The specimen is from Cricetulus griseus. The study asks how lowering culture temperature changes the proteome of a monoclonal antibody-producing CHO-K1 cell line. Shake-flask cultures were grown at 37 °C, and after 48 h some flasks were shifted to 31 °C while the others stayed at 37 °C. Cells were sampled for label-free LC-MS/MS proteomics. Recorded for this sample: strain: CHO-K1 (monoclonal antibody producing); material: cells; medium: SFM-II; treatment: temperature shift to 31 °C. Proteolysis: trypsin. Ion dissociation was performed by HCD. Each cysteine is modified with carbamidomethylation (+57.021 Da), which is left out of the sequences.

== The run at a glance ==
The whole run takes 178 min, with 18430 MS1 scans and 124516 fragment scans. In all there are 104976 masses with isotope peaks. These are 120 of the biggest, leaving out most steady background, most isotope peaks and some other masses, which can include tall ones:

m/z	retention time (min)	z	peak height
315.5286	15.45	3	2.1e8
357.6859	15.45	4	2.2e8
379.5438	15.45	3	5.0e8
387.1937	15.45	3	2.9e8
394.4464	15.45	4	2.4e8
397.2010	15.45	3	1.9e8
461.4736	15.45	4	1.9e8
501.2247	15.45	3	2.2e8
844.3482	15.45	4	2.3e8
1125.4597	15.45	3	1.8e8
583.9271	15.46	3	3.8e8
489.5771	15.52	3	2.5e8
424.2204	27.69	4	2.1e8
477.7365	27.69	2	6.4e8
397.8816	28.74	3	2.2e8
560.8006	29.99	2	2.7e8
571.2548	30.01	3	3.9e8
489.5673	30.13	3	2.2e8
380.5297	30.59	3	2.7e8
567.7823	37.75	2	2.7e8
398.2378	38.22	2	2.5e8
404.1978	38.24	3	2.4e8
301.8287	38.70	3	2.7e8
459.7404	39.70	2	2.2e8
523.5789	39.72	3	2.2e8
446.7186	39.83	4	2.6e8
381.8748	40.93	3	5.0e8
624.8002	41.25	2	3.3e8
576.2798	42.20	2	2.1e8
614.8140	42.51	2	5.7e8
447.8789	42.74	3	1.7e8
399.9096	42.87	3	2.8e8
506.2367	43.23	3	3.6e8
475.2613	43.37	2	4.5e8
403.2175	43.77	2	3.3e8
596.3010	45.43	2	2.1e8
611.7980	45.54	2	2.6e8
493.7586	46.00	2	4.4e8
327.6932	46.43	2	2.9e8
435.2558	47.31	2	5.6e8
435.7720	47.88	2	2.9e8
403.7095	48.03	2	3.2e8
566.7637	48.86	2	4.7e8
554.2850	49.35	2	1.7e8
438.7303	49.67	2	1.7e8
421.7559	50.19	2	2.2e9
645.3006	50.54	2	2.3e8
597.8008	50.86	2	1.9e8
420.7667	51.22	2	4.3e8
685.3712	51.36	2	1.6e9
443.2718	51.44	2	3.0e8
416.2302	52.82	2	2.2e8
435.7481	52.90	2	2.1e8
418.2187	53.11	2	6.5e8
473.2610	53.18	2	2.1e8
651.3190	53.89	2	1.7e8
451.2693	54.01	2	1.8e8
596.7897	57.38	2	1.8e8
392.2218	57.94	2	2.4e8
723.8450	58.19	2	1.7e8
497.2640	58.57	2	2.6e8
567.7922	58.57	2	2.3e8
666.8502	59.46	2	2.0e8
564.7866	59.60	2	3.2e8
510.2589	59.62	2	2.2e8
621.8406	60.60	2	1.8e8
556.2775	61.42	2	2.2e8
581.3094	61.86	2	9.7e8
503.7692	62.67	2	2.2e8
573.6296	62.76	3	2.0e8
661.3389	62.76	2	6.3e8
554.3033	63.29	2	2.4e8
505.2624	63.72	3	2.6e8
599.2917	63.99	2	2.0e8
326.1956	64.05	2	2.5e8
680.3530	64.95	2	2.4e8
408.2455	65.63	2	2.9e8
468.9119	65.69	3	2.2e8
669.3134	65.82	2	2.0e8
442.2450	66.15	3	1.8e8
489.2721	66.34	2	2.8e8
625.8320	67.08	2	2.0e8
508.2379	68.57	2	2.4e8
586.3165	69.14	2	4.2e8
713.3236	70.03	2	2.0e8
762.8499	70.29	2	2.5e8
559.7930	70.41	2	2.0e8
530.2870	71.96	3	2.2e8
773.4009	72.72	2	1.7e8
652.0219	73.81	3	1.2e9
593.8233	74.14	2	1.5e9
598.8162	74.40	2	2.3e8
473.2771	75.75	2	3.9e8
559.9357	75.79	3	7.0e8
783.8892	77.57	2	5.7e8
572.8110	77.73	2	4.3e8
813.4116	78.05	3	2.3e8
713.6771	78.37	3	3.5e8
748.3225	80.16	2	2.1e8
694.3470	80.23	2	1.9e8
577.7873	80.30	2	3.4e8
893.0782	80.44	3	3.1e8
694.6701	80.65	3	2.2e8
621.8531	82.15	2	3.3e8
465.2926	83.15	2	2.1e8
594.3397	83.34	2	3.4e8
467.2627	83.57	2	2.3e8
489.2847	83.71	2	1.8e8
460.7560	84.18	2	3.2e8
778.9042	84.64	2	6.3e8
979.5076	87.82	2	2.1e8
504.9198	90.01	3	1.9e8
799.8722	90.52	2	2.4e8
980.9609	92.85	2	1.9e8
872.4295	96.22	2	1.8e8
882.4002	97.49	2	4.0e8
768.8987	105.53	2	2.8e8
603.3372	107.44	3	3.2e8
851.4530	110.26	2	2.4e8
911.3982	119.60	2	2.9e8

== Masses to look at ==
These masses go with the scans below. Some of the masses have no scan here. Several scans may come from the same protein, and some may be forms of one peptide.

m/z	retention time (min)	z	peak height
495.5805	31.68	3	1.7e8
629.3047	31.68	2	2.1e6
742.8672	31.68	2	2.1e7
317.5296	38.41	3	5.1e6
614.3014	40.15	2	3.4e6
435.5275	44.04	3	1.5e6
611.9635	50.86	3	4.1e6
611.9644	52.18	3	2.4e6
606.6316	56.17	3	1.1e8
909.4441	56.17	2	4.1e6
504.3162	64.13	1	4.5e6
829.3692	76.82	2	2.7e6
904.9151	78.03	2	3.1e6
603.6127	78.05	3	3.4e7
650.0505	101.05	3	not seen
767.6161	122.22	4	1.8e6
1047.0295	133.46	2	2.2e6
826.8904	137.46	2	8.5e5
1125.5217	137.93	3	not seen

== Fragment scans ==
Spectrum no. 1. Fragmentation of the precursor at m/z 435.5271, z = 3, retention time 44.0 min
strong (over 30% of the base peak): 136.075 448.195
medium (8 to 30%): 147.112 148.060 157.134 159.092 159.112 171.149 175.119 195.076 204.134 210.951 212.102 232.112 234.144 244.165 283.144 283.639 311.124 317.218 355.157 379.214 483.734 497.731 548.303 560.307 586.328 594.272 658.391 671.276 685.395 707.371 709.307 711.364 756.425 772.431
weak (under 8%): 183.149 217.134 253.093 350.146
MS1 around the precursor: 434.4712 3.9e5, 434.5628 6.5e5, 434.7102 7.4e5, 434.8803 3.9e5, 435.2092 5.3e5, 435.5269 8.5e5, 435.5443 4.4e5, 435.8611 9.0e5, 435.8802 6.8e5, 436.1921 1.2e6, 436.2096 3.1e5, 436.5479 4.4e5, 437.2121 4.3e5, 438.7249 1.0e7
ID: KPCAHDWVYE
How sure: confident
Explained peaks: 148.060 = y1, 311.124 = y2, 594.272 = b5, 709.307 = b6, 355.157 = b6^2+, 448.195 = b7^2+, 497.731 = b8^2+, 253.093 = internal HD, 136.075 = immonium Y, 159.092 = immonium W

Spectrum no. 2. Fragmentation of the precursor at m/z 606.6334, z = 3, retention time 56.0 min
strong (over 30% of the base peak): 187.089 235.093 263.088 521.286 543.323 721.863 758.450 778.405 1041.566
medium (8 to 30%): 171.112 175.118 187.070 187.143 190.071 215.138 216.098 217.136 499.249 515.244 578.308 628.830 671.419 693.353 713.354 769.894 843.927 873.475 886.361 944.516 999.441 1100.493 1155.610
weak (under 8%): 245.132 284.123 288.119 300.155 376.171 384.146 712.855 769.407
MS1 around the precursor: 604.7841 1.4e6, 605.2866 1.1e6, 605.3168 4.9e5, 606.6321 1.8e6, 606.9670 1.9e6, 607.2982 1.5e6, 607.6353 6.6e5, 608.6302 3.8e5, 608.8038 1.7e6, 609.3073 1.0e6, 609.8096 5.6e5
ID: MMLGETNPADSKPGTIR
How sure: confident
Explained peaks: 175.118 = y1, 543.323 = y5, 671.419 = y6, 758.450 = y7, 873.475 = y8, 944.516 = y9, 1041.566 = y10, 521.286 = y10^2+, 1155.610 = y11, 578.308 = y11^2+, 628.830 = y12^2+, 693.353 = y13^2+, 721.863 = y14^2+, 778.405 = y15^2+, 843.927 = y16^2+, 263.088 = b2, 376.171 = b3, 712.855 = y14-H2O^2+, 713.354 = y14-NH3^2+, 769.407 = y15-H2O^2+, 769.894 = y15-NH3^2+, 235.093 = a2, 171.112 = internal LG, 187.070 = internal GE, 187.143 = internal TI-CO, 215.138 = internal TI, 216.098 = internal TN, 217.136 = internal ML-CO, 245.132 = internal ML, 284.123 = internal PAD, 288.119 = internal GET, 300.155 = internal LGE, 499.249 = internal PADSK

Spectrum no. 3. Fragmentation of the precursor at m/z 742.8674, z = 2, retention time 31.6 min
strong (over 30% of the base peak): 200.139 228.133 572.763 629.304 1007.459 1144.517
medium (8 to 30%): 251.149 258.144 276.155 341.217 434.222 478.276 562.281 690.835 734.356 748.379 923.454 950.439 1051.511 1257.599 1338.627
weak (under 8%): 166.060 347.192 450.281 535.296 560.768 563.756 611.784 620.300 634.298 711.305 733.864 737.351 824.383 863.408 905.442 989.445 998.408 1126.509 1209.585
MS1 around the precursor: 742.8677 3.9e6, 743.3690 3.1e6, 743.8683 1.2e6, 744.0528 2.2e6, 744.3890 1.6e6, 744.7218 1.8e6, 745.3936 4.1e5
ID: NIIHGSDSVQSAEK
How sure: confident
Explained peaks: 276.155 = y2, 347.192 = y3, 434.222 = y4, 562.281 = y5, 748.379 = y7, 863.408 = y8, 950.439 = y9, 1007.459 = y10, 1144.517 = y11, 572.763 = y11^2+, 1257.599 = y12, 629.304 = y12^2+, 228.133 = b2, 341.217 = b3, 478.276 = b4, 535.296 = b5, 737.351 = b7, 824.383 = b8, 923.454 = b9, 1051.511 = b10, 1209.585 = b12, 1338.627 = b13, 258.144 = y2-H2O, 989.445 = y10-H2O, 1126.509 = y11-H2O, 563.756 = y11-H2O^2+, 620.300 = y12-H2O^2+, 905.442 = b9-H2O, 560.768 = b11-H2O^2+, 200.139 = a2, 450.281 = a4, 733.864 = precursor-H2O^2+, 734.356 = precursor-NH3^2+, 251.149 = internal IH

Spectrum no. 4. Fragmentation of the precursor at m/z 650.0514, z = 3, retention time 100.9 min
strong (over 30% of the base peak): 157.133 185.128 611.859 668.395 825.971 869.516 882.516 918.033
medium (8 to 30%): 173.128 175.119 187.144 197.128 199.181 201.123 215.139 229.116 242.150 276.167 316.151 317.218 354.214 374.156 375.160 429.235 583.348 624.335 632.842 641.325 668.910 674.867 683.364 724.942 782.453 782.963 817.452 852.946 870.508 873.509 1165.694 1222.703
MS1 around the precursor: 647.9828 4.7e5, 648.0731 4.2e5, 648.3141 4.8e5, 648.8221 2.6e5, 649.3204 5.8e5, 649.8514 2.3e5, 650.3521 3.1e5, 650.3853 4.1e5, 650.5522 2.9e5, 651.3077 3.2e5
ID: LALSDLLGPAKPSPSLAAVK
How sure: confident
Explained peaks: 317.218 = y3, 869.516 = y9, 1165.694 = y12, 583.348 = y12^2+, 1222.703 = y13, 611.859 = y13^2+, 668.395 = y14^2+, 724.942 = y15^2+, 782.453 = y16^2+, 825.971 = y17^2+, 882.516 = y18^2+, 918.033 = y19^2+, 185.128 = b2, 817.452 = y17-NH3^2+, 873.509 = y18-H2O^2+, 157.133 = a2, 173.128 = internal LS-CO, 201.123 = internal LS, 229.116 = internal DL, 242.150 = internal AAV, 316.151 = internal LSD, 354.214 = internal GPAK, 429.235 = internal LSDL

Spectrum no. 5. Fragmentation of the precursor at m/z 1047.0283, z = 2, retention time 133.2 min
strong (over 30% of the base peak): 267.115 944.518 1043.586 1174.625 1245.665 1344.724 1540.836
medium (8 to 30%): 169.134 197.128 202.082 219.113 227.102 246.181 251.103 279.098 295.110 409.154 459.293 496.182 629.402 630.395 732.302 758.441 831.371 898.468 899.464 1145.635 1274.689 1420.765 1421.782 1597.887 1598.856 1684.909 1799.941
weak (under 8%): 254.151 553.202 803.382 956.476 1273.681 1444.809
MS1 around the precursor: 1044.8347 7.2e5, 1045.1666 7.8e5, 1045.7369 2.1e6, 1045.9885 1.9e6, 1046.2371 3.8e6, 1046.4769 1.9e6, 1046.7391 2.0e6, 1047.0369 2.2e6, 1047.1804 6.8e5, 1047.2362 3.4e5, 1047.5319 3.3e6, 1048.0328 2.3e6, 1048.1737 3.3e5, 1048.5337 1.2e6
ID: YMNSGPVVAMVWEGLNVVK
How sure: confident
Explained peaks: 246.181 = y2, 459.293 = y4, 629.402 = y6, 758.441 = y7, 944.518 = y8, 1043.586 = y9, 1174.625 = y10, 1245.665 = y11, 1344.724 = y12, 1540.836 = y14, 1597.887 = y15, 1684.909 = y16, 295.110 = b2, 409.154 = b3, 496.182 = b4, 553.202 = b5, 732.302 = b7-NH3, 831.371 = b8-NH3, 267.115 = a2, 169.134 = internal PV-CO, 197.128 = internal PV, 202.082 = internal NS, 254.151 = internal GPV

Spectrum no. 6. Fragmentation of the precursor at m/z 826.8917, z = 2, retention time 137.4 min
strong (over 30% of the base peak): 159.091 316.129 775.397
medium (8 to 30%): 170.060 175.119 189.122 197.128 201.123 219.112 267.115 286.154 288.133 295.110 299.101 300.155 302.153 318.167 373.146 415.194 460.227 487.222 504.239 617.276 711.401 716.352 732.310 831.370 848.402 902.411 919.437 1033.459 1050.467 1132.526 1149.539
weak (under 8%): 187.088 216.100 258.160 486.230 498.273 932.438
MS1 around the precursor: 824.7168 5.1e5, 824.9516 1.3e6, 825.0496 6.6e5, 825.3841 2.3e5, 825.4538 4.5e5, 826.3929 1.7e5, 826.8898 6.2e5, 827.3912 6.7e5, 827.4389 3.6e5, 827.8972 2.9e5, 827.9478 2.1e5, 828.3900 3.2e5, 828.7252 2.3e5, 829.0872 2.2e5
Compared with scan 5, this peptide measures about 440.27 Da lighter. Recurring here: scan 5's b2. Shifted by that mass: that scan's y6 to 189.122 (y2 here), y7 to 318.167 (y3 here), y8 to 504.239 (y4 here).
ID: YMNSGPVVAMVWEGL
How sure: confident
Explained peaks: 189.122 = y2, 318.167 = y3, 504.239 = y4, 295.110 = b2, 848.402 = b8, 919.437 = b9, 1050.467 = b10, 1149.539 = b11, 300.155 = y3-H2O, 486.230 = y4-H2O, 716.352 = y6-H2O, 732.310 = b7-NH3, 831.370 = b8-NH3, 902.411 = b9-NH3, 1033.459 = b10-NH3, 1132.526 = b11-NH3, 267.115 = a2, 197.128 = internal PV, 258.160 = internal VW-CO, 286.154 = internal VW, 288.133 = internal WE-CO, 302.153 = internal VAM, 316.129 = internal WE, 415.194 = internal VWE, 498.273 = internal PVVAM, 159.091 = immonium W

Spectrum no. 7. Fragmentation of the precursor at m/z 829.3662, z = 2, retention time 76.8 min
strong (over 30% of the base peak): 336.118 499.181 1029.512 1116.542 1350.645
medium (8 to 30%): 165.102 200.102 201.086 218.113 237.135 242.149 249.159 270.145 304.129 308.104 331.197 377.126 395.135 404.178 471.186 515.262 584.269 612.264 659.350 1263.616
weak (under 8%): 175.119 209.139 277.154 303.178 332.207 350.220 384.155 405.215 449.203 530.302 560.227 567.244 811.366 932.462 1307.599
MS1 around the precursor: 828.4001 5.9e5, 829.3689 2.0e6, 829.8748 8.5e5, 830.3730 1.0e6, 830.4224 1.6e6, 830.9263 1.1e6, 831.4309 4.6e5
ID: FCSFSPCIEQVQR
How sure: probable
Explained peaks: 175.119 = y1, 303.178 = y2, 530.302 = y4, 659.350 = y5, 932.462 = y7, 1029.512 = y8, 515.262 = y8^2+, 1116.542 = y9, 1263.616 = y10, 1350.645 = y11, 308.104 = b2, 395.135 = b3, 377.126 = b3-H2O

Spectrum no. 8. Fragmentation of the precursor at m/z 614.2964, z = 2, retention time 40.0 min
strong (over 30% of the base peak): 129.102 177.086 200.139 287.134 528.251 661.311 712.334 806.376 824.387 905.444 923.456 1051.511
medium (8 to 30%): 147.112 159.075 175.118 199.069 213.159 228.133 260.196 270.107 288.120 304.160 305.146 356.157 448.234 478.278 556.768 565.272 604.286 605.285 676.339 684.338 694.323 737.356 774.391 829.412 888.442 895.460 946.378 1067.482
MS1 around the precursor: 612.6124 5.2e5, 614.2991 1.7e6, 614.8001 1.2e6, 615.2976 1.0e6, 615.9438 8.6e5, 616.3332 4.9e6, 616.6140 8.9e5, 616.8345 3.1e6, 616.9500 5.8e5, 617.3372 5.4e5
Against scan 3, the neutral mass is about 257.14 Da lighter. Shared peaks include that scan's b2, b4, b7, b8, b9 and b10. Shifted by that mass: that scan's y4 to 177.086 (y2 here), y5 to 305.146 (y3 here).
ID: NIIHGSDSVQSA
How sure: confident
Explained peaks: 177.086 = y2, 305.146 = y3, 228.133 = b2, 478.278 = b4, 737.356 = b7, 824.387 = b8, 923.456 = b9, 1051.511 = b10, 159.075 = y2-H2O, 287.134 = y3-H2O, 288.120 = y3-NH3, 806.376 = b8-H2O, 905.444 = b9-H2O, 200.139 = a2, 895.460 = a9

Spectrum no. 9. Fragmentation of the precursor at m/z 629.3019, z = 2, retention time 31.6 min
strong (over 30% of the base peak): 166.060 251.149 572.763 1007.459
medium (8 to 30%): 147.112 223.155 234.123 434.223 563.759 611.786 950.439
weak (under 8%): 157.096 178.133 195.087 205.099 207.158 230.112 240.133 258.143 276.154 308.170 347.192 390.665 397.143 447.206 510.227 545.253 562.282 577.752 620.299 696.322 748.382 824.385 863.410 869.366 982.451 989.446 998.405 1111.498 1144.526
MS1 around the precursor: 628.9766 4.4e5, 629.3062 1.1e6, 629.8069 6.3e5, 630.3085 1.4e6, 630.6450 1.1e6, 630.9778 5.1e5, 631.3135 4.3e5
Against scan 3, this peptide measures about 227.13 Da lighter. The two peak together, so the shorter may have broken off the longer in the ion source. Recurring here: scan 3's y4, y5, y7, y8, y9, y10, y11 and y11^2+. Shifted by that mass: scan 3's b4 to 251.149 (b2 here), b5 to 308.170 (b3 here), b7 to 510.227 (b5 here), b9 to 696.322 (b7 here), b10 to 824.385 (b8 here).
ID: IHGSDSVQSAEK
How sure: confident
Explained peaks: 147.112 = y1, 276.154 = y2, 347.192 = y3, 434.223 = y4, 562.282 = y5, 748.382 = y7, 863.410 = y8, 950.439 = y9, 1007.459 = y10, 1144.526 = y11, 572.763 = y11^2+, 251.149 = b2, 308.170 = b3, 510.227 = b5, 696.322 = b7, 824.385 = b8, 982.451 = b10, 1111.498 = b11, 258.143 = y2-H2O, 545.253 = y5-NH3, 989.446 = y10-H2O, 563.759 = y11-H2O^2+, 447.206 = b9-H2O^2+, 223.155 = a2, 620.299 = precursor-H2O^2+, 195.087 = internal HG, 397.143 = internal HGSD

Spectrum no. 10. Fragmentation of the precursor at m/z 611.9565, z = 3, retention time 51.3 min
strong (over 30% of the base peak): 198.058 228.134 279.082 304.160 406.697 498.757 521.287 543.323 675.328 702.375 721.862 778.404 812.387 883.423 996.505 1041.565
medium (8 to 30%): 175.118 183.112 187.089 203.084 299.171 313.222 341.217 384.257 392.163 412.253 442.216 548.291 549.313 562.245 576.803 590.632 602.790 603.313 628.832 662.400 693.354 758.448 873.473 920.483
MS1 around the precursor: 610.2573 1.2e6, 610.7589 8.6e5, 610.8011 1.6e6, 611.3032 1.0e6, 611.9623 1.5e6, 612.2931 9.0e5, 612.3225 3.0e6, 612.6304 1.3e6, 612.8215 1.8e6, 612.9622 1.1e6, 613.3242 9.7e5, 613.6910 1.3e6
ID: MM[Oxidation]LGETNPADSKPGTIR
How sure: possible
Next best: M[Oxidation]MLGETNPADSKPGTIR, possible
Too few site-determining ions to place the modification firmly.
Explained peaks for the first candidate: 175.118 = y1, 543.323 = y5, 758.448 = y7, 873.473 = y8, 1041.565 = y10, 521.287 = y10^2+, 628.832 = y12^2+, 693.354 = y13^2+, 721.862 = y14^2+, 778.404 = y15^2+, 279.082 = b2, 392.163 = b3, 590.632 = precursor-CH4SO^3+
Probably mixed in: AGVLAHLEEER, charge 2, m/z 612.32; its peaks: 228.134 = b3, 304.160 = y2, 341.217 = b4, 412.253 = b5, 549.313 = b6, 562.245 = y4, 662.400 = b7, 675.328 = y5, 812.387 = y6, 883.423 = y7, 920.483 = b9, 996.505 = y8

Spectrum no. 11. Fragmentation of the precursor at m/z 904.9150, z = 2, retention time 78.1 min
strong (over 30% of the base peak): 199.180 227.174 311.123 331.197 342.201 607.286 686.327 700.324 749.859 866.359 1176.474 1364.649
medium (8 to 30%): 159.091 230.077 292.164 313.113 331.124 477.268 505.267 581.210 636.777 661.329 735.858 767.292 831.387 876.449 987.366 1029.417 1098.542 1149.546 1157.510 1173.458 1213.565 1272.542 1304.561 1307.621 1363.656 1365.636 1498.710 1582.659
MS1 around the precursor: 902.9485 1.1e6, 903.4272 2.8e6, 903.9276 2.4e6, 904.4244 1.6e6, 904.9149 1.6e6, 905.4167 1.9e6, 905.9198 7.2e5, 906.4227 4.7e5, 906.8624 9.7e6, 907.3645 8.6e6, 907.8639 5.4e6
Compared with scan 1, this peptide measures about 504.26 Da heavier. Shared peaks include that scan's y2. Shifted by that mass, divided by the ion's charge: scan 1's b5 to 1098.542 (b9 here), b6 to 1213.565 (b10 here), b6^2+ to 607.286 (b10^2+ here), b7^2+ to 700.324 (b11^2+ here), b8^2+ to 749.859 (b12^2+ here).
ID: LIDYKPCAHDWVYE
How sure: confident
Explained peaks: 311.123 = y2, 1176.474 = y9, 1304.561 = y10, 1582.659 = y12, 227.174 = b2, 342.201 = b3, 505.267 = b4, 1098.542 = b9, 1213.565 = b10, 607.286 = b10^2+, 700.324 = b11^2+, 1498.710 = b12, 749.859 = b12^2+, 831.387 = b13^2+, 199.180 = a2, 477.268 = a4, 292.164 = internal YK, 581.210 = internal PCAHD, 767.292 = internal PCAHDW, 159.091 = immonium W

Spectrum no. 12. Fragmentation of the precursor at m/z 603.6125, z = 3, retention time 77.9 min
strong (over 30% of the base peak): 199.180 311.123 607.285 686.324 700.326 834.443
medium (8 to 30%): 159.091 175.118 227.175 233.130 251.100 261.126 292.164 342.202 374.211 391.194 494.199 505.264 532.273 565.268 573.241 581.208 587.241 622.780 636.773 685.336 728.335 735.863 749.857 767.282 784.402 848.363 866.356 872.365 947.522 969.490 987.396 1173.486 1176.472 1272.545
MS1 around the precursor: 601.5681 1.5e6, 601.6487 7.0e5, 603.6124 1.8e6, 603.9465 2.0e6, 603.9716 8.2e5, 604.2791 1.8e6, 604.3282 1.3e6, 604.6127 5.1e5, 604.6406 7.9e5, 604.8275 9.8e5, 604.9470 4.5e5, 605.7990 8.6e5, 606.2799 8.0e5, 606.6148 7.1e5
Same neutral mass as scan 11, in a different charge state and at about the same time. The peaks in common include that scan's b2, b3, b4, b10^2+, b11^2+, b12^2+, y2 and y9.
ID: LIDYKPCAHDWVYE
How sure: confident
Explained peaks: 311.123 = y2, 848.363 = y6, 1176.472 = y9, 227.175 = b2, 342.202 = b3, 505.264 = b4, 607.285 = b10^2+, 700.326 = b11^2+, 749.857 = b12^2+, 199.180 = a2, 292.164 = internal YK, 581.208 = internal PCAHD, 159.091 = immonium W

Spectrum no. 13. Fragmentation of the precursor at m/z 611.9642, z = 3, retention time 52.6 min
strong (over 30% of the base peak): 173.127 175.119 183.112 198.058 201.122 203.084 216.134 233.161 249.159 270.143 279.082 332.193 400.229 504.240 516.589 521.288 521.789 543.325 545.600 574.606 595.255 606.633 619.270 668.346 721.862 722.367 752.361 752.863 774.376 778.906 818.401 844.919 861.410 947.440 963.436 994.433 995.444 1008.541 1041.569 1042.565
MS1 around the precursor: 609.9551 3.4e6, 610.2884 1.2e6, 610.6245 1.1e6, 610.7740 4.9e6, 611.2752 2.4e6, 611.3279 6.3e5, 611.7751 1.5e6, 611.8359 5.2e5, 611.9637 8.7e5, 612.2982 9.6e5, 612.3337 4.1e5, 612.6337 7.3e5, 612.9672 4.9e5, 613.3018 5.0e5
Relative to scan 2, this peptide measures about 15.99 Da heavier. The peaks in common include scan 2's y1, y5, y10, y10^2+ and y14^2+. Shifted by that mass: that scan's b2 to 279.082.
ID: MM[Oxidation]LGETNPADSKPGTIR
How sure: possible
Next best: M[Oxidation]MLGETNPADSKPGTIR, unlikely
Too few site-determining ions to place the modification firmly.
Explained peaks for the first candidate: 175.119 = y1, 543.325 = y5, 1041.569 = y10, 521.288 = y10^2+, 721.862 = y14^2+, 279.082 = b2, 521.789 = y10^2+ iso1, 722.367 = y14^2+ iso1, 1042.565 = y10 iso1

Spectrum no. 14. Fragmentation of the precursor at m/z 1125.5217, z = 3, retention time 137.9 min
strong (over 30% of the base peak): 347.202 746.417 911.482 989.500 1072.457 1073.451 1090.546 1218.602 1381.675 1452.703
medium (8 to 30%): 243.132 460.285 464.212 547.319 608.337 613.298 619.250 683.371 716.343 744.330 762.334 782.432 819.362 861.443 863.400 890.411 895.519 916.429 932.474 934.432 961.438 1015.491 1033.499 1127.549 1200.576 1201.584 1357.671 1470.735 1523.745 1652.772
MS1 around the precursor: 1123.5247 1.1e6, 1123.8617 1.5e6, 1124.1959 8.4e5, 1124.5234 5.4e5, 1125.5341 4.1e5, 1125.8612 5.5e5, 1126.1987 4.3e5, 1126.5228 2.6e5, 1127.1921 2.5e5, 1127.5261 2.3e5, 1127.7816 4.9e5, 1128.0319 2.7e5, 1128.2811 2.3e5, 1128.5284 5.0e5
ID: LETTWMTAVSLSEMAAEAAYQTGADQASITAR
How sure: probable
Explained peaks: 347.202 = y3, 460.285 = y4, 547.319 = y5, 746.417 = y7, 861.443 = y8, 932.474 = y9, 989.500 = y10, 1090.546 = y11, 1218.602 = y12, 1381.675 = y13, 1452.703 = y14, 1523.745 = y15, 1652.772 = y16, 243.132 = b2, 863.400 = b7, 934.432 = b8, 1033.499 = b9, 1200.576 = y12-H2O, 1201.584 = y12-NH3, 613.298 = b5-H2O, 744.330 = b6-H2O, 916.429 = b8-H2O, 1015.491 = b9-H2O, 464.212 = internal AYQT

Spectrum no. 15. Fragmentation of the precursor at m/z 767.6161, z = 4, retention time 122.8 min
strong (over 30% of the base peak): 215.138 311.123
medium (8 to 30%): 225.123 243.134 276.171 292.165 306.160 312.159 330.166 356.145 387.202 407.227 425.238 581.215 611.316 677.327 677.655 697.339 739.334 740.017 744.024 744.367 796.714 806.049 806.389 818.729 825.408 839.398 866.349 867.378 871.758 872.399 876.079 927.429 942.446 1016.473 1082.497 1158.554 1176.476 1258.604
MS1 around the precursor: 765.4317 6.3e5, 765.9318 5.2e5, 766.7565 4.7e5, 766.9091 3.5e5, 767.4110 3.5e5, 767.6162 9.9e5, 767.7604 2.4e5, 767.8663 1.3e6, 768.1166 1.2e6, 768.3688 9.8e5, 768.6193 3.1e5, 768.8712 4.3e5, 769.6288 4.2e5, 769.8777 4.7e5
ID: EISLWFKPEELIDYKPCAHDWVYE
How sure: possible
Explained peaks: 311.123 = y2, 1176.476 = y9, 1082.497 = y17^2+, 942.446 = y22^3+, 243.134 = b2, 330.166 = b3, 225.123 = b2-H2O, 312.159 = b3-H2O, 425.238 = b4-H2O, 611.316 = b5-H2O, 215.138 = a2, 276.171 = internal FK, 292.165 = internal YK, 356.145 = internal PEE, 387.202 = internal SLW, 581.215 = internal PCAHD, 697.339 = internal PEELID

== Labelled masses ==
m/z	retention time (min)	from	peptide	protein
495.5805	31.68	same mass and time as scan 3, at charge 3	NIIHGSDSVQSAEK	Nucleoside diphosphate kinase (G3HBD3)
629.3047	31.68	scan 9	IHGSDSVQSAEK	Nucleoside diphosphate kinase (G3HBD3)
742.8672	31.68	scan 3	NIIHGSDSVQSAEK	Nucleoside diphosphate kinase (G3HBD3)
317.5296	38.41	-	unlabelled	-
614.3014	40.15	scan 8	NIIHGSDSVQSA	Nucleoside diphosphate kinase (G3HBD3)
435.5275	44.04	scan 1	KPCAHDWVYE	Nucleoside diphosphate kinase (G3HBD3)
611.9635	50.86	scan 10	MM[Oxidation]LGETNPADSKPGTIR (site uncertain)	Nucleoside diphosphate kinase (G3HBD3)
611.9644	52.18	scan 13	MM[Oxidation]LGETNPADSKPGTIR (site uncertain)	Nucleoside diphosphate kinase (G3HBD3)
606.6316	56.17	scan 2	MMLGETNPADSKPGTIR	Nucleoside diphosphate kinase (G3HBD3)
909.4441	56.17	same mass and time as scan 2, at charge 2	MMLGETNPADSKPGTIR	Nucleoside diphosphate kinase (G3HBD3)
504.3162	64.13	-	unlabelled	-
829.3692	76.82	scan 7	FCSFSPCIEQVQR	Trmt61a
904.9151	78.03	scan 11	LIDYKPCAHDWVYE	Nucleoside diphosphate kinase (G3HBD3)
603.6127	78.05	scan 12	LIDYKPCAHDWVYE	Nucleoside diphosphate kinase (G3HBD3)
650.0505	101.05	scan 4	LALSDLLGPAKPSPSLAAVK	U3 small nucleolar RNA-associated protein 14-like A (G3H3X5)
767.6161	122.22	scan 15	EISLWFKPEELIDYKPCAHDWVYE (uncertain)	Nucleoside diphosphate kinase (G3HBD3), if the peptide is right
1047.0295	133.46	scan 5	YMNSGPVVAMVWEGLNVVK	Nucleoside diphosphate kinase (G3HBD3)
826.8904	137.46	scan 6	YMNSGPVVAMVWEGL	Nucleoside diphosphate kinase (G3HBD3)
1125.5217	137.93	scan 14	LETTWMTAVSLSEMAAEAAYQTGADQASITAR	Diablo IAP-binding mitochondrial protein (A0A061IA34)

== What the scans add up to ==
- Scans 1, 2, 3, 5, 6, 8, 9, 10, 11, 12 and 13: 8 peptides of Nucleoside diphosphate kinase (LOC100765627, G3HBD3). These scans cover residues 67-85, 89-105, 115-128 and 139-152 of its 152 residues. Scan 15 may belong here too.